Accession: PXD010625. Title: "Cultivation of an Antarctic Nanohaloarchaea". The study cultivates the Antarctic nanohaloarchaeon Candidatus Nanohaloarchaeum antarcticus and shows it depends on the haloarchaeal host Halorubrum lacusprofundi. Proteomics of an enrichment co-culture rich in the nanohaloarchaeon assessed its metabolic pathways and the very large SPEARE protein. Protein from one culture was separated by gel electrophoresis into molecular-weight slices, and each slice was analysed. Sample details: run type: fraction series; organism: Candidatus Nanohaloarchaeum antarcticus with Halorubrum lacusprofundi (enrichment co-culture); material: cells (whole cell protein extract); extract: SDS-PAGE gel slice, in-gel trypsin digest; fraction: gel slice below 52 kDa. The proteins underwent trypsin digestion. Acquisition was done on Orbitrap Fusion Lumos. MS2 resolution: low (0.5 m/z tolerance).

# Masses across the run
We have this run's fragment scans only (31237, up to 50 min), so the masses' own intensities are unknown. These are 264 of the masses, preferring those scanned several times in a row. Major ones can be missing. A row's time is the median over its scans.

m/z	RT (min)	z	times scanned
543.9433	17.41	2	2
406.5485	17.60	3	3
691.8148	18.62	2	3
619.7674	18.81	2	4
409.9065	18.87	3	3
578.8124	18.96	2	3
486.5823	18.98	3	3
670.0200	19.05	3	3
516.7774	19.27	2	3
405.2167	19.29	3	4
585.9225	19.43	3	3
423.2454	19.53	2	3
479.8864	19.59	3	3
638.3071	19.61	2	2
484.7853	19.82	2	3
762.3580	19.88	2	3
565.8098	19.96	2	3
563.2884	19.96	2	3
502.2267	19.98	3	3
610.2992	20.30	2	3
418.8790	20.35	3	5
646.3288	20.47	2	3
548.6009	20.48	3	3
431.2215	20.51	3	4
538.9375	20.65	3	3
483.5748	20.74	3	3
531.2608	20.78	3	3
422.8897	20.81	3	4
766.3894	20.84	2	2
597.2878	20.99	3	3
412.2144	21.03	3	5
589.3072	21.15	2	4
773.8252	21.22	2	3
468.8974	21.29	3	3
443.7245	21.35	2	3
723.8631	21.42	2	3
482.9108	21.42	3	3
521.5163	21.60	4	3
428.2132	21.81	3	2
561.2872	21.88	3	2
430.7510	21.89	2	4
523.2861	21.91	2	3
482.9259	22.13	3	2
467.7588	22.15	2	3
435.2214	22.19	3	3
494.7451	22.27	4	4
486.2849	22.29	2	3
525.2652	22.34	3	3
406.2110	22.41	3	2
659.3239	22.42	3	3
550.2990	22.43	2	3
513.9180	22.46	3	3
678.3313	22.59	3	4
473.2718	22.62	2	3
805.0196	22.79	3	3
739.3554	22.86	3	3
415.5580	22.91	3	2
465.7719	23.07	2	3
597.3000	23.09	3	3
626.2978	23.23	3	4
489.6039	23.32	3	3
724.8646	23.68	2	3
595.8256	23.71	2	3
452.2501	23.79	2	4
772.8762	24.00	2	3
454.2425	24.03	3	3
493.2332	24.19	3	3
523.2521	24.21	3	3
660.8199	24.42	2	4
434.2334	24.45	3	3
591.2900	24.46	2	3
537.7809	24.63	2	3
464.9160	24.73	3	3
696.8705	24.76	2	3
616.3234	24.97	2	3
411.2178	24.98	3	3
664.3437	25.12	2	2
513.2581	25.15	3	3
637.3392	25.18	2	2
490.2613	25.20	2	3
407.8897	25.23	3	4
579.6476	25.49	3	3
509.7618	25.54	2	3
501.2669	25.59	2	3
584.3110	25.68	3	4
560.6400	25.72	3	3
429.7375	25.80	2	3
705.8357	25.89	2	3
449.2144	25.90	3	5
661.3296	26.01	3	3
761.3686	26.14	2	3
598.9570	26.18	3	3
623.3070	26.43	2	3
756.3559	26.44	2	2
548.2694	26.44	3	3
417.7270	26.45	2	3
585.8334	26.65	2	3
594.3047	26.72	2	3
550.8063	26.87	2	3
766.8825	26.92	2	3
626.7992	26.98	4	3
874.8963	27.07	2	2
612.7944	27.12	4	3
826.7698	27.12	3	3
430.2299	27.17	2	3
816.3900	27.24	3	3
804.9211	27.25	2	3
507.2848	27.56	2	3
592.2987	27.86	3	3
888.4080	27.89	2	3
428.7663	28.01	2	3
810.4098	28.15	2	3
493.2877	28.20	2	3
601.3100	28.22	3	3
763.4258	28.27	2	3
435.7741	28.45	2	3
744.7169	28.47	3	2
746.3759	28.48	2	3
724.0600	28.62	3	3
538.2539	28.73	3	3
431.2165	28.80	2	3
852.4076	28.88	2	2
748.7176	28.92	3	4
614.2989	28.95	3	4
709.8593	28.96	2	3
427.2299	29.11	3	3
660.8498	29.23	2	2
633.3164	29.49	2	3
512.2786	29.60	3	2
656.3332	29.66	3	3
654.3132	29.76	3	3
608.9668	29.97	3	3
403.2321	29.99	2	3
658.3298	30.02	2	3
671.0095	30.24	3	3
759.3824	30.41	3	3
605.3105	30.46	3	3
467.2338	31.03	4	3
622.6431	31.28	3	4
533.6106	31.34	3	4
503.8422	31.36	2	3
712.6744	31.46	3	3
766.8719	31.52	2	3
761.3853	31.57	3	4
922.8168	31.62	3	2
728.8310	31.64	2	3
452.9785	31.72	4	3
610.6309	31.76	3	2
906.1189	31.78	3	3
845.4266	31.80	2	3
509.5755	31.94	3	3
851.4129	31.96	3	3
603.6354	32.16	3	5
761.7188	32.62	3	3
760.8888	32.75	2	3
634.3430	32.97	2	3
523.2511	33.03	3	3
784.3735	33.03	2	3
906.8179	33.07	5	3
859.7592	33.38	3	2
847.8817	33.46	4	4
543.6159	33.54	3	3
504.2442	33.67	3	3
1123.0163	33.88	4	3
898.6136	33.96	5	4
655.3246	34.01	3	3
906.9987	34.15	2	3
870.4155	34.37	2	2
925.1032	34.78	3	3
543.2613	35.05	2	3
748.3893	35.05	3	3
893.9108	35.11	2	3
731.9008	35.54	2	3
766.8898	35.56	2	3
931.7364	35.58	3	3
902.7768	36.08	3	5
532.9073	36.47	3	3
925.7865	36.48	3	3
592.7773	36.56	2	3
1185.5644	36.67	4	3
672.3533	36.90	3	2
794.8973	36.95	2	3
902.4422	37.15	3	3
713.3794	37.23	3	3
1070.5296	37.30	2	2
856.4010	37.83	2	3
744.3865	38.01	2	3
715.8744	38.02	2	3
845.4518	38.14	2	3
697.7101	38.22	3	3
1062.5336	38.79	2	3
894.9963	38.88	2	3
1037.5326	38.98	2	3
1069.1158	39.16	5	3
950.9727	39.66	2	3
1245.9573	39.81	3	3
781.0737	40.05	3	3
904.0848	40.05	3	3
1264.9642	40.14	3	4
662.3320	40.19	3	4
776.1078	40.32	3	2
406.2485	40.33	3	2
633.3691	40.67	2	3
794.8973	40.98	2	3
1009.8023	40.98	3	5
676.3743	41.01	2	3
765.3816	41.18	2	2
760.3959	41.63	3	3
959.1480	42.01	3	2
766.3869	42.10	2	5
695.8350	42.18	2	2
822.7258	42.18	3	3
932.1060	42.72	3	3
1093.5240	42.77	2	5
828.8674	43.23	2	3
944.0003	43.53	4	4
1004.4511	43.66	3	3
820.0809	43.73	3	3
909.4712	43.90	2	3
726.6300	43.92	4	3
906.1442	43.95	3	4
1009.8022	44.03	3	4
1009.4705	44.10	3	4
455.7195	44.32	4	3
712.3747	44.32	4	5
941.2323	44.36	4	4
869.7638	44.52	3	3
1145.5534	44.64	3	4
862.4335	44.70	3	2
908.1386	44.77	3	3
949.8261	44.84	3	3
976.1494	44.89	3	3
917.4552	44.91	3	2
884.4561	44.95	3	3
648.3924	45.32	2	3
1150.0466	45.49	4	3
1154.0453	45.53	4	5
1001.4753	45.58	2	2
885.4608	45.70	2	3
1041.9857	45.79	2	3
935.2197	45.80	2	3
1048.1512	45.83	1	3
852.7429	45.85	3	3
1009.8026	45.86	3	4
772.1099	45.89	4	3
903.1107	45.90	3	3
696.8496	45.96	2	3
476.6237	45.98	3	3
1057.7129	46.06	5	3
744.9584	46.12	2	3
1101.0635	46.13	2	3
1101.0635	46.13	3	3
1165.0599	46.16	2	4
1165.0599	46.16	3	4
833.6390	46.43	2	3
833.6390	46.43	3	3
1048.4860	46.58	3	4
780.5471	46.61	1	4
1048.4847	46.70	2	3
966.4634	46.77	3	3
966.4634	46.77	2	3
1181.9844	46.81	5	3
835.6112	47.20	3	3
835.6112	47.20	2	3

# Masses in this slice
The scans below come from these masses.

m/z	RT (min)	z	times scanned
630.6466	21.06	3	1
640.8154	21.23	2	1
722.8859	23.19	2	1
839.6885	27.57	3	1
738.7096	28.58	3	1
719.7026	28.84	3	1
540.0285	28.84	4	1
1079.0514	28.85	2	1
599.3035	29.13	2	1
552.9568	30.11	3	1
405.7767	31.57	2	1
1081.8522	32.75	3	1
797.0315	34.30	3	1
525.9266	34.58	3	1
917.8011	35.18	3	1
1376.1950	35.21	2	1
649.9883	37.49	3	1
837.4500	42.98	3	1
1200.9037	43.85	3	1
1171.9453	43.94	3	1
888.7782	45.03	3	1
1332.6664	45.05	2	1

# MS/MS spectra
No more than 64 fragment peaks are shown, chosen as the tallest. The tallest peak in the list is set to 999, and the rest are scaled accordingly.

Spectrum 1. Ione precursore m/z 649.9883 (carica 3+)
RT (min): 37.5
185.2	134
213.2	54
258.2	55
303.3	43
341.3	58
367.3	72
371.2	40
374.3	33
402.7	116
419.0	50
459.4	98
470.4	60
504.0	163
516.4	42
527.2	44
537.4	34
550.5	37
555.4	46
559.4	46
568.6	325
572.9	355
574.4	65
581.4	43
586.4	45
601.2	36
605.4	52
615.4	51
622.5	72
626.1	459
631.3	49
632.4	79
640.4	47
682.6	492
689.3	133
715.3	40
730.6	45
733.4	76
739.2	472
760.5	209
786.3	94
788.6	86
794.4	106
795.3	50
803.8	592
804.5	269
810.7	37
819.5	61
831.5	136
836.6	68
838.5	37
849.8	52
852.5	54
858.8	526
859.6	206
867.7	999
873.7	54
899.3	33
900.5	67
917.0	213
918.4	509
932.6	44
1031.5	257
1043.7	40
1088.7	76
Peak labels:
y3+	303.3
y4+	374.3
b8++	402.7
b9++ or y10++	459.4
b11++	559.4
y12++	572.9
y6+	574.4
y7+	689.3
b7-H2O+	715.3
b7+	733.4
y8+	760.5
b8-H2O+	786.3
b8+	804.5
y9+	831.5
b18++	858.8
y10+	918.4
y11+	1031.5
Sequence: QC[Carbamidomethyl]ASSAQAIISAADSIAAGR
ID confidence: firm, 99%

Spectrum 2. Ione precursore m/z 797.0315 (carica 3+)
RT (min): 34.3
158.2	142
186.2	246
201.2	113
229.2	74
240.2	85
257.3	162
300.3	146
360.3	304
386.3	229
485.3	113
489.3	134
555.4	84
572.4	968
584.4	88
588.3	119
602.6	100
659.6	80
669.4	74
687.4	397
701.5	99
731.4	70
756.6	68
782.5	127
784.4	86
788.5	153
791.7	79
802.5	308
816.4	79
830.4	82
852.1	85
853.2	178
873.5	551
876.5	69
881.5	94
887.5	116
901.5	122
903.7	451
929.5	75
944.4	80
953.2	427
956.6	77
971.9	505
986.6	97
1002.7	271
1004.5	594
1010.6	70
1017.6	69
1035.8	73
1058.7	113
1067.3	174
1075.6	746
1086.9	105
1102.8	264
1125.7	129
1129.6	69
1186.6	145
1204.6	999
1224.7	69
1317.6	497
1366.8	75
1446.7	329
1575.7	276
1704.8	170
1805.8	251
Peak labels:
a2+ or y1-NH3+	158.2
b2+	186.2
a3+	229.2
b3-NH3+	240.2
b3+	257.3
y3+	360.3
b4+	386.3
b5+	485.3
y5-NH3+	555.4
y5+	572.4
b6+	584.4
y12++	659.6
y6-H2O+	669.4
y6+	687.4
y7-H2O+	784.4
y14++	788.5
y7+	802.5
b16++	852.1
y15++	853.2
y8+	873.5
y16++	903.7
y17++	953.2
y9-H2O+	986.6
y18++	1002.7
y9+	1004.5
y19++	1067.3
y10+	1075.6
y20++	1102.8
y11-H2O+	1186.6
y11+	1204.6
y12+	1317.6
y13+	1446.7
y14+	1575.7
y15+	1704.8
y16+	1805.8
Sequence: NAAEVVTEEEIEAMADDPDGKR
ID confidence: firm, 99%

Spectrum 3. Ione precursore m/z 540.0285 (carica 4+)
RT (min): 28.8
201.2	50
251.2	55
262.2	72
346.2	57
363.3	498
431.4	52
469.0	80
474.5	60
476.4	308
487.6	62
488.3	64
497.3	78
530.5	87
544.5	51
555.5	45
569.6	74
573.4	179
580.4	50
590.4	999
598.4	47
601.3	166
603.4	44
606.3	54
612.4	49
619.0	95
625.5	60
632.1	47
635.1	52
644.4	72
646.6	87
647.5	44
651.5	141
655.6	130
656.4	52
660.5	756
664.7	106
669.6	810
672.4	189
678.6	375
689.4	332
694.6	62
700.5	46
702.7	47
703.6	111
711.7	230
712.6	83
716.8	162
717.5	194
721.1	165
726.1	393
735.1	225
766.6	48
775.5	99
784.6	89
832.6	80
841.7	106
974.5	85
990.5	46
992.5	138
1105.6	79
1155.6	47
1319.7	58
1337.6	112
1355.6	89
Peak labels:
b2+	201.2
y2+	262.2
y3+	363.3
y4+	476.4
y5-NH3+	573.4
b5-H2O+	580.4
y5+	590.4
b5+	598.4
b12-H2O++	619.0
b13-H2O++	669.6
y6-NH3+	672.4
b13++	678.6
y6+	689.4
b14-H2O++	726.1
b14++	735.1
b15-H2O++	775.5
b15++ or y7-H2O+	784.6
b16-H2O++	832.6
b16++	841.7
b13-H2O+	1337.6
b13+	1355.6
Sequence: EAYPHLKEGDGGTIVNITSR
ID confidence: good, 90%

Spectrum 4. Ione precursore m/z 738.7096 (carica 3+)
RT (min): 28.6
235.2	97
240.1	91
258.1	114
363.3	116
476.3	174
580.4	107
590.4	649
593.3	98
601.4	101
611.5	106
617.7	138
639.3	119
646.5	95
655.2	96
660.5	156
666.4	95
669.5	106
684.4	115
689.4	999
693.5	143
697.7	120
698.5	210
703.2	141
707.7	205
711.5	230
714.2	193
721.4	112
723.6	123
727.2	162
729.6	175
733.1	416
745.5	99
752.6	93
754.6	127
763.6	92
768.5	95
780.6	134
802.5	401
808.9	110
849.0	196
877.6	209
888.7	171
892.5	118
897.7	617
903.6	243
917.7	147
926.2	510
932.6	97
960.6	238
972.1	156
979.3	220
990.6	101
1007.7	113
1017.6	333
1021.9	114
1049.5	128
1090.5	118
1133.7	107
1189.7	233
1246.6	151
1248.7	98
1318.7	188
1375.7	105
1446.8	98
Peak labels:
b2-H2O+	240.1
b2+	258.1
y3+	363.3
y4+	476.3
y5+	590.4
b5+	655.2
y6+	689.4
prec-H2O+++	733.1
b14-H2O++	754.6
b14++	763.6
b6+	768.5
y15++	780.6
y7+	802.5
y16++	849.0
y17-H2O++	888.7
y17++	897.7
y8+	903.6
b17-H2O++	917.7
b17++	926.2
y9+	960.6
y18++	979.3
y10+	1017.6
y12+	1189.7
y13+	1318.7
y14+	1446.8
Sequence: E[Carbamidomethyl]AYPHLKEGDGGTIVNITSR
ID confidence: speculative, 35%
Could also be: [Carbamidomethyl]-EAYPHLKEGDGGTIVNITSR [speculative, 30%]
The site of the modification is ambiguous.

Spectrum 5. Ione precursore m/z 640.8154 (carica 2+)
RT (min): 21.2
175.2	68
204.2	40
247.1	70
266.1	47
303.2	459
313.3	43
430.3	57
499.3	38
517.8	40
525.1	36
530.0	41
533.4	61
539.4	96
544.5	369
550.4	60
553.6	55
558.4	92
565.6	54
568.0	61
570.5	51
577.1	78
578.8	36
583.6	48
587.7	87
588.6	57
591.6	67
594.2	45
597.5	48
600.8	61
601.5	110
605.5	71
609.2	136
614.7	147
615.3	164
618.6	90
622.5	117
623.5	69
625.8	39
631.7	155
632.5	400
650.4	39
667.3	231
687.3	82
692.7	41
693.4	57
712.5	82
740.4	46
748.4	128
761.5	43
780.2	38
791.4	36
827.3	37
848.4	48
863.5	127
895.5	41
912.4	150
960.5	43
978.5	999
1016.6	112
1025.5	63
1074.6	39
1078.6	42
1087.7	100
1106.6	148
Peak labels: nothing assigned
Sequence: unassigned

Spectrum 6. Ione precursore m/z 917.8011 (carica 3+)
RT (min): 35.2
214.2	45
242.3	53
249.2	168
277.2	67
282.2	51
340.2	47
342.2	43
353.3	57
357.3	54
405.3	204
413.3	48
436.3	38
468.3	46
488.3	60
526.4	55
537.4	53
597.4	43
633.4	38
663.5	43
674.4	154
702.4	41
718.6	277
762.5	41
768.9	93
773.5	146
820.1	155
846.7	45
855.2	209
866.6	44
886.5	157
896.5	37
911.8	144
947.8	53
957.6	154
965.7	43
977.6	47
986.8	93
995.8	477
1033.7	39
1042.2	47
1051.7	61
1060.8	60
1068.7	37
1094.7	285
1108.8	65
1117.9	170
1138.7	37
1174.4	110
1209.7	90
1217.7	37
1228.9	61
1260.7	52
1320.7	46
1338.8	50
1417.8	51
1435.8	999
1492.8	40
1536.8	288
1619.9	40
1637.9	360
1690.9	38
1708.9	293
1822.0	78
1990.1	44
Peak labels:
a2+	249.2
b2+	277.2
b3+	405.3
y4+	488.3
b5+	633.4
y6+	674.4
y13++	718.6
b6+	762.5
y14++	768.9
y7+	773.5
y16++	855.2
y8+	886.5
y17++	911.8
y9+	957.6
y19-H2O++	986.8
y19++	995.8
y10+	1094.7
y21-H2O++	1108.8
y21++	1117.9
y22++	1174.4
y11+	1209.7
y12-H2O+	1320.7
y12+	1338.8
y13-H2O+	1417.8
y13+	1435.8
y14+	1536.8
y15-H2O+	1619.9
y15+	1637.9
y16-H2O+	1690.9
y16+	1708.9
y17+	1822.0
y19+	1990.1
Sequence: YIQIDEPALATTPEDHAIVGEALER
ID confidence: firm, 99%

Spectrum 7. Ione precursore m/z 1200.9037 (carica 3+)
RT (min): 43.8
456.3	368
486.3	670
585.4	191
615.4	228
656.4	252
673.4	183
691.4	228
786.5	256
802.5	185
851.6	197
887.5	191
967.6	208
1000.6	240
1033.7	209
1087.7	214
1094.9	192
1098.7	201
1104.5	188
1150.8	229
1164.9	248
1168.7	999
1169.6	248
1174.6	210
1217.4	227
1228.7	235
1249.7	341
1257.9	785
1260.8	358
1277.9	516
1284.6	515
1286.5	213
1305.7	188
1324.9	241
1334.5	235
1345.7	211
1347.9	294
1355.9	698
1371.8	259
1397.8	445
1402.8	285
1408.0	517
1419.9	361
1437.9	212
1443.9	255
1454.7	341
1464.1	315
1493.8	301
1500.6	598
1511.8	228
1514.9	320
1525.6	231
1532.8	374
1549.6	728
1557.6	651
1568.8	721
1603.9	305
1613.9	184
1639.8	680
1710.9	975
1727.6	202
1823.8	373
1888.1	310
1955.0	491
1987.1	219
Peak labels:
y4+	456.3
y10++	585.4
y8+	967.6
b11+	1087.7
y9+	1098.7
y10+	1169.6
y23++	1257.9
y11+	1284.6
y25++	1355.9
y12+	1397.8
y13+	1511.8
y14+	1568.8
y15+	1639.8
y16+	1710.9
y17+	1823.8
y18+	1955.0
Sequence: SSGAMVQTEPVPTDFVMIAAGNLDAMENMHPALR
ID confidence: good, 90%

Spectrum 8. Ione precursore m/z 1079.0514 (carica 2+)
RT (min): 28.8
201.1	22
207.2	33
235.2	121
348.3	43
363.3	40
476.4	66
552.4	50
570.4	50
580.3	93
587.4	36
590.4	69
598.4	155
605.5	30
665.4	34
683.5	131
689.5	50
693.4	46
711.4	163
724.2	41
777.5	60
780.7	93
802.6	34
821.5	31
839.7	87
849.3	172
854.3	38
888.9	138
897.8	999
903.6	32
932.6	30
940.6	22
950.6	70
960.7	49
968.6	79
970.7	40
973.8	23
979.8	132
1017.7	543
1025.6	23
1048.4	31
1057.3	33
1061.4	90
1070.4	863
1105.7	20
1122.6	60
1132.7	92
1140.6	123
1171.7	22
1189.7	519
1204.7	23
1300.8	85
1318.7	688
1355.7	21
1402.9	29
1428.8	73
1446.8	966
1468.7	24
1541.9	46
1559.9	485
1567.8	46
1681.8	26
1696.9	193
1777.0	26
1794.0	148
Same neutral mass as scan 3, in a different charge state and at about the same time. Recurring here: that scan's b2+, b5+, b13+, y3+, y4+, y5+ and y6+.
Peak labels:
b2+	201.1
y3+	363.3
y4+	476.4
a5+	570.4
b5-H2O+	580.3
y5+	590.4
b5+	598.4
a6+	683.5
y6+	689.5
b6-H2O+	693.4
b6+	711.4
y14++	724.2
y15++	780.7
y7+	802.6
b7-H2O+	821.5
b7+	839.7
y16++	849.3
y17++	897.8
y8+	903.6
a8+	940.6
b8-H2O+	950.6
y9+	960.7
b8+	968.6
y10+	1017.7
b9+	1025.6
prec-H2O++	1070.4
b10-H2O+	1122.6
y11+	1132.7
b10+	1140.6
y12-H2O+	1171.7
y12+	1189.7
y13-H2O+	1300.8
y13+	1318.7
b13+	1355.7
y14-H2O+	1428.8
y14+	1446.8
b14+	1468.7
y15-H2O+	1541.9
y15+	1559.9
b15+	1567.8
b16+	1681.8
y16+	1696.9
y17+	1794.0
Sequence: EAYPHLKEGDGGTIVNITSR
ID confidence: firm, 99%

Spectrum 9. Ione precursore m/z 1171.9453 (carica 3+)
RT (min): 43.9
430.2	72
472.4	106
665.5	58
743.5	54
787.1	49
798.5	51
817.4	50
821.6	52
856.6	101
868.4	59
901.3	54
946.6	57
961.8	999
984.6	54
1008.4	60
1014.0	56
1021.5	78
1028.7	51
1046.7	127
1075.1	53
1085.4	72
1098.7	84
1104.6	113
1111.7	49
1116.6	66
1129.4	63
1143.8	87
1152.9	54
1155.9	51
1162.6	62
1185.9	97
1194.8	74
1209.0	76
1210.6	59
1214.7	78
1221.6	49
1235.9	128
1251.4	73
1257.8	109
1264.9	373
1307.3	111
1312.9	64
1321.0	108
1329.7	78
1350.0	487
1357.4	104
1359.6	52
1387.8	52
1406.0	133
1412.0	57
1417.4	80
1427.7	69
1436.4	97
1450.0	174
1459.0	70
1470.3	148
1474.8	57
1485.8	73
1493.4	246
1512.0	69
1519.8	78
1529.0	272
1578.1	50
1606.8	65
Peak labels:
y4+	472.4
y12++	665.5
b9-H2O+	798.5
y16++	856.6
y18++	961.8
y31-H2O+++	1046.7
y10+	1143.8
y22++	1185.9
y11+	1214.7
y23++	1235.9
y24++	1264.9
y25++	1321.0
y12+	1329.7
y26++	1350.0
y27++	1406.0
y13-NH3+	1427.7
y28++	1450.0
y29++	1493.4
y30++	1529.0
y32++	1606.8
Sequence: FGPGVASSIGLGTYLGDPIPAVDDASREAIDLALR
ID confidence: firm, 99%

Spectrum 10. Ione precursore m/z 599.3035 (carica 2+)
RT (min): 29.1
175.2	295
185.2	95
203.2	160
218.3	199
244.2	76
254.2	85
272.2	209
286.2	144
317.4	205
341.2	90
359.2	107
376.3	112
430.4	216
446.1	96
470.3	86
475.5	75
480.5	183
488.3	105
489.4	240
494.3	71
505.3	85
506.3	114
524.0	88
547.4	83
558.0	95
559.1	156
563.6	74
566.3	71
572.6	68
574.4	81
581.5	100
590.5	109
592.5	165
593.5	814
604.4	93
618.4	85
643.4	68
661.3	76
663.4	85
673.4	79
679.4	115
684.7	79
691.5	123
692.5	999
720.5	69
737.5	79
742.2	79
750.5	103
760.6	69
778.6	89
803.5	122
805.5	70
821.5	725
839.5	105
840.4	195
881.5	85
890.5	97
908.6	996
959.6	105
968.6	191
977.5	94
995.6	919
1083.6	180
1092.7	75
Peak labels:
a2+	175.2
b2-H2O+	185.2
b2+	203.2
y2+	218.3
b3-H2O+	272.2
y3+	317.4
b4-H2O+	359.2
y4+	430.4
b5-H2O+	488.3
b5+	506.3
prec-H2O++	590.5
y5+	593.5
y6+	692.5
y7-H2O+	803.5
y7+	821.5
b8+	881.5
y8+	908.6
y9+	995.6
Sequence: DSSSEVYLVAK
ID confidence: firm, 99%

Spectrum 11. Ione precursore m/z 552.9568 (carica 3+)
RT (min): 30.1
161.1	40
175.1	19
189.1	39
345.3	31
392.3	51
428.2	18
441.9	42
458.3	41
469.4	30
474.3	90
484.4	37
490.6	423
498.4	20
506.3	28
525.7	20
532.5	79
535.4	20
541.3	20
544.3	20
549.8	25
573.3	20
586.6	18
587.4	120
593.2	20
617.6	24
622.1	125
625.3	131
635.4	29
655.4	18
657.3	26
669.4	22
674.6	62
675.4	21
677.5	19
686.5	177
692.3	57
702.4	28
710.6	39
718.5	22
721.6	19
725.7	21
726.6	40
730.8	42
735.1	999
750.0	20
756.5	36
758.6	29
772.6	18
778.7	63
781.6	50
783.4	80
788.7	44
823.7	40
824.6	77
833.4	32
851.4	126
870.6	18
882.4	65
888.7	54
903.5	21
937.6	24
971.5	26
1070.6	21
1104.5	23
Peak labels:
a2+	161.1
y1+	175.1
b2+	189.1
y3+	345.3
y4+	474.3
y13+++	490.6
y5+	587.4
y11++	622.1
b6-NH3+	625.3
y6+ or y12++	686.5
b13++	692.3
y13++	735.1
y14++	778.7
b8-H2O+	882.4
b9+	971.5
b10+	1070.6
Sequence: TSPEAREEAVLEAVR
ID confidence: firm, 99%

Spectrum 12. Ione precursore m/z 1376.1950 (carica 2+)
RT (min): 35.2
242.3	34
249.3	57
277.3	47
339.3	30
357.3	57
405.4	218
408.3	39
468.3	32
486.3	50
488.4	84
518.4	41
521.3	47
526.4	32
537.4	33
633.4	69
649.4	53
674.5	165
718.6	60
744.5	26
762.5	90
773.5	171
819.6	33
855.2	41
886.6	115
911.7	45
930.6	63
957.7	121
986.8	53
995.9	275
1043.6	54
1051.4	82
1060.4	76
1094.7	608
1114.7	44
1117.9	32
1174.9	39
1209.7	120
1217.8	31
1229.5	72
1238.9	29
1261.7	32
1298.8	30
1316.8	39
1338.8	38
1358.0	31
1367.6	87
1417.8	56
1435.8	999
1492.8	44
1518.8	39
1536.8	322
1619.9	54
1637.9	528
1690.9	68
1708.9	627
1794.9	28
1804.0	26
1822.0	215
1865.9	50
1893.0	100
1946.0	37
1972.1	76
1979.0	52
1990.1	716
The same neutral mass as scan 6, at another charge and at about the same time. Recurring here: scan 6's y15+, y16+, y16++, y17+, y17++, y19+, y19++ and y21++.
Peak labels:
a2+	249.3
b2+	277.3
b3+	405.4
y4+	488.4
b4+	518.4
b5+	633.4
y6+	674.5
y13++	718.6
b6-H2O+	744.5
b6+	762.5
y7+	773.5
y15++	819.6
y16++	855.2
y8+	886.6
y17++	911.7
b8+	930.6
y9+	957.7
y19++	995.9
b9+	1043.6
y20-H2O++	1051.4
y10+	1094.7
b10+	1114.7
y21++	1117.9
y11+	1209.7
b12-H2O+	1298.8
b12+	1316.8
y12+	1338.8
prec-H2O++	1367.6
y13-H2O+	1417.8
y13+	1435.8
y14-H2O+	1518.8
y14+	1536.8
y15-H2O+	1619.9
y15+	1637.9
y16-H2O+	1690.9
y16+	1708.9
b16+	1794.9
y17-H2O+	1804.0
y17+	1822.0
b17+	1865.9
y18+	1893.0
y19-H2O+	1972.1
b18+	1979.0
y19+	1990.1
Sequence: YIQIDEPALATTPEDHAIVGEALER
ID confidence: firm, 99%

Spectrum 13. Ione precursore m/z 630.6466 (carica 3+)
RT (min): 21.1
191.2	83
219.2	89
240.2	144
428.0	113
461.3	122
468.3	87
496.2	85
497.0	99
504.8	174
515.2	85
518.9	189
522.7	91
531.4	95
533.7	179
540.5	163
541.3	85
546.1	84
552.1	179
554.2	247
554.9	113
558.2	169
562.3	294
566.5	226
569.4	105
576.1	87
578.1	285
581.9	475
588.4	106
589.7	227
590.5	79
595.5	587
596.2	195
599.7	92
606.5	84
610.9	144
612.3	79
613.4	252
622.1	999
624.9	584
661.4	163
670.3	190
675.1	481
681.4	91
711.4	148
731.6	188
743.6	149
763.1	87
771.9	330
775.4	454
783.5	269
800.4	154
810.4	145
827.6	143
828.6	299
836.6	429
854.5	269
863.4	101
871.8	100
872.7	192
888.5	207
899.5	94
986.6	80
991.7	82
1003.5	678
Peak labels:
a2+	191.2
b2+	219.2
y8++ or y4+	428.0
y9++ or y13+++	496.2
y14+++	515.2
b9++	518.9
y10++ or b10++	554.2
y15+++	558.2
y16+++ or b16+++	581.9
y11++ or b11++	610.9
prec-H2O+++	624.9
y6+ or b6+	670.3
y12++	675.1
y13++	743.6
y14++	771.9
y7+	783.5
b14++	800.4
y15++	836.6
y8+	854.5
b8+	899.5
y9+	991.7
Sequence: FAEGHKNDHAIEIHGSK
ID confidence: firm, 99%

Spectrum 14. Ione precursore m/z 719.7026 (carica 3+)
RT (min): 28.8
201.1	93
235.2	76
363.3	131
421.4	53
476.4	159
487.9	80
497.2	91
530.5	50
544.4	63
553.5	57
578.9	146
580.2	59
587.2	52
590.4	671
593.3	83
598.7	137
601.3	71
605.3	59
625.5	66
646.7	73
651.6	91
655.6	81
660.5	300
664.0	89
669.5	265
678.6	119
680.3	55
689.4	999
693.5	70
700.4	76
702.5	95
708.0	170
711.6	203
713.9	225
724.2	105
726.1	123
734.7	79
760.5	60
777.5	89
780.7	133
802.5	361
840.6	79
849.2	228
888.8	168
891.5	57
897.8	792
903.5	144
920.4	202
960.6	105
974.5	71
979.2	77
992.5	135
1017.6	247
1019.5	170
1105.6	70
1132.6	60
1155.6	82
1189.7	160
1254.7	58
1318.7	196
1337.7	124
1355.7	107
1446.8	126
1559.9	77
Same neutral mass as scan 3, in a different charge state and at about the same time. Shared peaks include that scan's b2+, b13+, b13++, y3+, y4+, y5+ and y6+.
Peak labels:
b2+	201.1
y3+	363.3
y4+	476.4
b5-H2O+	580.2
y5+	590.4
b13-H2O++	669.5
b13++	678.6
y6+	689.4
b6-H2O+	693.5
prec-H2O+++	713.9
y14++	724.2
b14-H2O++	726.1
y15++	780.7
y7+	802.5
y16++	849.2
y17++	897.8
y8+	903.5
y9+	960.6
y18++	979.2
y10+	1017.6
y11+	1132.6
y12+	1189.7
b12+	1254.7
y13+	1318.7
b13-H2O+	1337.7
b13+	1355.7
y14+	1446.8
y15+	1559.9
Sequence: EAYPHLKEGDGGTIVNITSR
ID confidence: firm, 99%

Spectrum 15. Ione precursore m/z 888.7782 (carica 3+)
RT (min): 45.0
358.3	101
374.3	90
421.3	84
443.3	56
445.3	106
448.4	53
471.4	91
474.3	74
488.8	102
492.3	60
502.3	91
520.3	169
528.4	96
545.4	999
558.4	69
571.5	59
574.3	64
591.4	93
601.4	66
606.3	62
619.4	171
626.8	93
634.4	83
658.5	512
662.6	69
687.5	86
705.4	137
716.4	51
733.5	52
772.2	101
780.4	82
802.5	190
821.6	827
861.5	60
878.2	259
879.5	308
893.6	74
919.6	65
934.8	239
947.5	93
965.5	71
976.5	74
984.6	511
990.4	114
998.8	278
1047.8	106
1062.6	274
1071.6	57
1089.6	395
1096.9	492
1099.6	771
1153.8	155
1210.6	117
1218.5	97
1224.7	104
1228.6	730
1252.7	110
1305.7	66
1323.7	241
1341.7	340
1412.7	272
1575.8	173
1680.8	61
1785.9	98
Peak labels:
y4+	448.4
b9++	488.8
a5+	492.3
b5-H2O+	502.3
b5+	520.3
y5-NH3+	528.4
y5+	545.4
a6+	591.4
b6-H2O+	601.4
b6+	619.4
b11++	626.8
y6+	658.5
b7+	716.4
y7+	821.6
b8-H2O+	861.5
b8+	879.5
y15++	893.6
b9+	976.5
y8+	984.6
b10-H2O+	1071.6
b10+	1089.6
y9+	1099.6
y10-H2O+	1210.6
y10+	1228.6
b11+	1252.7
b12-H2O+	1305.7
b12+	1323.7
y11+	1341.7
y12+	1412.7
y13+	1575.8
b15+	1680.8
y15+	1785.9
Sequence: VTGFDVPYPLYALEDYYLPTATR
ID confidence: firm, 99%

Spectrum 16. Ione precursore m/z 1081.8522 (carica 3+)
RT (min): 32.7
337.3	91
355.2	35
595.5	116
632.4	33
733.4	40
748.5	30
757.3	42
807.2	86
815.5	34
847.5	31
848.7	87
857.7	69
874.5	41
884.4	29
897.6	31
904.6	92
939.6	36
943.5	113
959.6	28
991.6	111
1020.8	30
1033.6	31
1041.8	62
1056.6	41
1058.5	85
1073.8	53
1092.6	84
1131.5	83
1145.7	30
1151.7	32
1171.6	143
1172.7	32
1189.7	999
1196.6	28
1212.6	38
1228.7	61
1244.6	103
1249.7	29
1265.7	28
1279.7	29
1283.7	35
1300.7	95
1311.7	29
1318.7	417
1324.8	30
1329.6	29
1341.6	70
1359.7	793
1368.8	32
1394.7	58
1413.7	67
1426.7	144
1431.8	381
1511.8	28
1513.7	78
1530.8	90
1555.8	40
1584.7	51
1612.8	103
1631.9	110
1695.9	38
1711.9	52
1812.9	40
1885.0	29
Peak labels:
y12++	595.5
y6+	632.4
y7+	733.4
b16++	807.2
y8+	847.5
b17-H2O++	848.7
y9+	904.6
y28+++ or y19++	943.5
b9+	959.6
y10+	991.6
y11+	1092.6
b11+	1131.5
y12-H2O+	1171.6
y12+	1189.7
b12+	1244.6
y13-H2O+	1300.7
y13+	1318.7
b13+	1359.7
y14-H2O+	1413.7
y14+	1431.8
b15+	1513.7
y15+	1530.8
b16+	1612.8
y16+	1631.9
b17-H2O+	1695.9
b18+	1812.9
y19+	1885.0
Sequence: GMIDGAEERGDLDPGVTVIEPTSGNTGSEIAR
ID confidence: firm, 99%

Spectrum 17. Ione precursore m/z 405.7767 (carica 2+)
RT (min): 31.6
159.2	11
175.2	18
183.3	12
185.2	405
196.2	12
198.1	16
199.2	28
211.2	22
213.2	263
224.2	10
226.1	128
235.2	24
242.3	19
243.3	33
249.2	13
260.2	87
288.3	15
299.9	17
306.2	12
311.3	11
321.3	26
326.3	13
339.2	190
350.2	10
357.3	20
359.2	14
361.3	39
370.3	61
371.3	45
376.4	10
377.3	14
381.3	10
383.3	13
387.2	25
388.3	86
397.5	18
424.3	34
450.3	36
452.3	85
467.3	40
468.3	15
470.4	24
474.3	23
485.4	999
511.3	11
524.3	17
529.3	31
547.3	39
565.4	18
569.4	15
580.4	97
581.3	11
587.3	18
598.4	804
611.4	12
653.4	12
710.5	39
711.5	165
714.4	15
Peak labels:
a2+	185.2
b2+	213.2
y2+	260.2
y3-H2O+	370.3
y3+	388.3
y4+	485.4
y5-H2O+	580.4
y5-H2O+ M+1	581.3
y5+	598.4
y6+	711.5
Sequence: VIIPQLK
ID confidence: good, 90%

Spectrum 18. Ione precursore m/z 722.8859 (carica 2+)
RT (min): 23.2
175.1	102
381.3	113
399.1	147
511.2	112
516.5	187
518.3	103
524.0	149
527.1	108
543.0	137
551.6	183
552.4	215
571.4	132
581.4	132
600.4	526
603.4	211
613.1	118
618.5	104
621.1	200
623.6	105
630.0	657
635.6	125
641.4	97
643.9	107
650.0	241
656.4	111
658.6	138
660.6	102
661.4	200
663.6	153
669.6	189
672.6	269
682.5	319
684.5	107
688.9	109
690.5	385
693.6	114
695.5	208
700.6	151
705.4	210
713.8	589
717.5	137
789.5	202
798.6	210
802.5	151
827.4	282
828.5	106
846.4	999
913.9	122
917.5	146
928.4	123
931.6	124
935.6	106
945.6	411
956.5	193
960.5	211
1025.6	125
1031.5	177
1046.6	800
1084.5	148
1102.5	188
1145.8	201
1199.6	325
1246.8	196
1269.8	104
Peak labels:
b3-H2O+	381.3
b3+	399.1
b4-NH3+	511.2
y9++	524.0
b10++ or y5-H2O+	600.4
y5+	618.5
b5+	641.4
prec-H2O++	713.8
b7+	827.4
b7+ M+1	828.5
y8+	917.5
b8+	956.5
y9+	1046.6
b9+	1084.5
b10+	1199.6
Sequence: RIEELADEKDVK
ID confidence: fair, 80%

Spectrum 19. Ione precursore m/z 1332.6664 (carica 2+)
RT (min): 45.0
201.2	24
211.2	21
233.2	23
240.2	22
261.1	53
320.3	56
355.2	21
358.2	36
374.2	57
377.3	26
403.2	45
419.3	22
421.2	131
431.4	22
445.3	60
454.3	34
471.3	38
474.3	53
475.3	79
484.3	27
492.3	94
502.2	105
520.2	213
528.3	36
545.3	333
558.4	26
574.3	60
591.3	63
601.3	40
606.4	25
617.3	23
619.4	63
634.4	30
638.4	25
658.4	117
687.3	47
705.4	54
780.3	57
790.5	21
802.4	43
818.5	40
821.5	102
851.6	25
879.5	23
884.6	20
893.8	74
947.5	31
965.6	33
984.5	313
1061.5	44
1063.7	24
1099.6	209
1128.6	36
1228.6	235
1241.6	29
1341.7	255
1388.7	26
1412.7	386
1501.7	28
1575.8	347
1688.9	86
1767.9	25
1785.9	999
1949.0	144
Same neutral mass as scan 15, in a different charge state and at about the same time. Recurring here: that scan's y7+, y8+, y9+, y10+, y11+, y12+, y13+ and y15+.
Peak labels:
b2+	201.2
b3-H2O+	240.2
a4+	377.3
a5+	492.3
b5-H2O+	502.2
b5+	520.2
y5-NH3+	528.3
y5+	545.3
a6+	591.3
b6-H2O+	601.3
b6+	619.4
y6+	658.4
y7+	821.5
a8+	851.6
b8+	879.5
y8+	984.5
a10+	1061.5
y9+	1099.6
y10+	1228.6
y11+	1341.7
y12+	1412.7
y13+	1575.8
y14+	1688.9
y15-H2O+	1767.9
y15+	1785.9
y16+	1949.0
Sequence: VTGFDVPYPLYALEDYYLPTATR
ID confidence: firm, 99%

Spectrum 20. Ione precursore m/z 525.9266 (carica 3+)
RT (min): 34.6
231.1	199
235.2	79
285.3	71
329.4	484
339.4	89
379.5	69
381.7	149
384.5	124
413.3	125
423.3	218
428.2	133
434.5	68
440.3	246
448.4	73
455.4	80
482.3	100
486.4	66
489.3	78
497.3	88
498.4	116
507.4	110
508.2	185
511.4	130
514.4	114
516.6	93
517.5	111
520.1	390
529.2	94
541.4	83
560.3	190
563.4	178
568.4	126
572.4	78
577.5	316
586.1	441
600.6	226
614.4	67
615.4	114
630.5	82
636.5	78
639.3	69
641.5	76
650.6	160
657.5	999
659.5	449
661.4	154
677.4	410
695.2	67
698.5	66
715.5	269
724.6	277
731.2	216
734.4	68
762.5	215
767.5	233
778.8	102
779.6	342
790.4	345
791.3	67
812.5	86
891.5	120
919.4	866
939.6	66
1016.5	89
Peak labels:
a2+	231.1
y5++	329.4
b5++	339.4
y3+	423.3
y11+++	489.3
prec-H2O+++	520.1
y4+	560.3
b9-H2O++	568.4
b9++	577.5
y9++	586.1
y5-H2O+	639.3
y5+	657.5
y10++	659.5
b5+	677.4
b11++	715.5
b6+	790.4
b6+ M+1	791.3
b7+	919.4
b8+	1016.5
Sequence: [Gln->pyro-Glu]-QFFDRIEPHFEK
ID confidence: good, 90%

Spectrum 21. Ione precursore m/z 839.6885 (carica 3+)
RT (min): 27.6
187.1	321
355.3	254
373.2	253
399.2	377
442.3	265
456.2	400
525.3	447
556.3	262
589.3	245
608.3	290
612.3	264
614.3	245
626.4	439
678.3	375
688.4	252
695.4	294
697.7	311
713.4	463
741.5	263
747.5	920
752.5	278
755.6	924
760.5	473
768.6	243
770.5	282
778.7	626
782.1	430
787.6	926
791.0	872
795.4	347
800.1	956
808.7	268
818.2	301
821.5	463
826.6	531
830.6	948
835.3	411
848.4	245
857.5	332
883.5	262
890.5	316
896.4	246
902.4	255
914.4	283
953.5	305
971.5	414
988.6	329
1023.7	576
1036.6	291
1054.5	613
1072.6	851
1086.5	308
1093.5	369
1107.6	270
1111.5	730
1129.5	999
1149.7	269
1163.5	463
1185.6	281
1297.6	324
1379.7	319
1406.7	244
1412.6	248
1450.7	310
Peak labels:
b6+	525.3
b14-H2O++	556.3
b7-H2O+	608.3
b7+	626.4
y7+	678.3
b8-H2O+	695.4
b8+	713.4
b9-H2O+	752.5
b18-H2O++	755.6
b9+	770.5
b19-H2O++	791.0
b19++	800.1
b20-H2O++	826.6
b20++	835.3
y9+	848.4
b10+	857.5
b11-H2O+	896.4
y10-NH3+	902.4
b11+	914.4
b12-H2O+	953.5
b12+	971.5
b13-H2O+	1054.5
b13+	1072.6
b14+	1129.5
b16+	1297.6
b17+	1412.6
Sequence: GPSGPETSGSGGTGPADDAAAVEGGETDA
ID confidence: good, 90%

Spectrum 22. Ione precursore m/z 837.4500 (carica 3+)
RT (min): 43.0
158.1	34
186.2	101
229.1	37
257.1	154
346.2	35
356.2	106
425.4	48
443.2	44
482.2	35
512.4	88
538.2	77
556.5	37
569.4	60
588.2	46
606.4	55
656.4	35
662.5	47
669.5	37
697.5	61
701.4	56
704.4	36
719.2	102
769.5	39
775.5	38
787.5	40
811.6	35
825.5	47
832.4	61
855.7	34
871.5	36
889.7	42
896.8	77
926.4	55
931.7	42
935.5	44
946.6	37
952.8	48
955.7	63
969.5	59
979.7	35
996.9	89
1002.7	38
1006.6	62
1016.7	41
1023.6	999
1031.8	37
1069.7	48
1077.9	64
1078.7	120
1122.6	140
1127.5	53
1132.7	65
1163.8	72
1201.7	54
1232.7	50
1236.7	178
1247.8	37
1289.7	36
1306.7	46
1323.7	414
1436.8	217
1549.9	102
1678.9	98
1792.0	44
Peak labels:
b2+	186.2
a3+	229.1
b3+	257.1
b4+	356.2
y4+	482.2
y9++	512.4
y5+	569.4
b6-H2O+	588.2
b6+	606.4
y12++	662.5
y6+	697.5
b7-H2O+	701.4
y13++ or y19+++	719.2
y14++	775.5
y7+	825.5
b8+	832.4
y16++	896.8
y8+	926.4
y18++	996.9
y9+	1023.6
y10+	1122.6
y11+	1236.7
y12-NH3+	1306.7
y12+	1323.7
y13+	1436.8
y14+	1549.9
y15+	1678.9
y16+	1792.0
Sequence: NAAVYSIIELLSNVPTQQSHAVR
ID confidence: firm, 98%

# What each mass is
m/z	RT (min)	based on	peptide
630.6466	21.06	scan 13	FAEGHKNDHAIEIHGSK
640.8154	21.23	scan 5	unlabelled
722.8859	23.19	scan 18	RIEELADEKDVK (uncertain)
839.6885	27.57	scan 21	GPSGPETSGSGGTGPADDAAAVEGGETDA
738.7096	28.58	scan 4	E[Carbamidomethyl]AYPHLKEGDGGTIVNITSR (only a guess)
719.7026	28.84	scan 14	EAYPHLKEGDGGTIVNITSR
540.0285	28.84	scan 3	EAYPHLKEGDGGTIVNITSR
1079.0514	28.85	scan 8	EAYPHLKEGDGGTIVNITSR
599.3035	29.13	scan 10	DSSSEVYLVAK
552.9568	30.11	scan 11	TSPEAREEAVLEAVR
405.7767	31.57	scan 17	VIIPQLK
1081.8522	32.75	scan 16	GMIDGAEERGDLDPGVTVIEPTSGNTGSEIAR
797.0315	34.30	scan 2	NAAEVVTEEEIEAMADDPDGKR
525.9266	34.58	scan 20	[Gln->pyro-Glu]-QFFDRIEPHFEK
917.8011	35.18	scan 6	YIQIDEPALATTPEDHAIVGEALER
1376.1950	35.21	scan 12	YIQIDEPALATTPEDHAIVGEALER
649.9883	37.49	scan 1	QC[Carbamidomethyl]ASSAQAIISAADSIAAGR
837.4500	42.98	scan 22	NAAVYSIIELLSNVPTQQSHAVR
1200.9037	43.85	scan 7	SSGAMVQTEPVPTDFVMIAAGNLDAMENMHPALR
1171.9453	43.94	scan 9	FGPGVASSIGLGTYLGDPIPAVDDASREAIDLALR
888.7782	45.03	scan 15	VTGFDVPYPLYALEDYYLPTATR
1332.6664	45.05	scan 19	VTGFDVPYPLYALEDYYLPTATR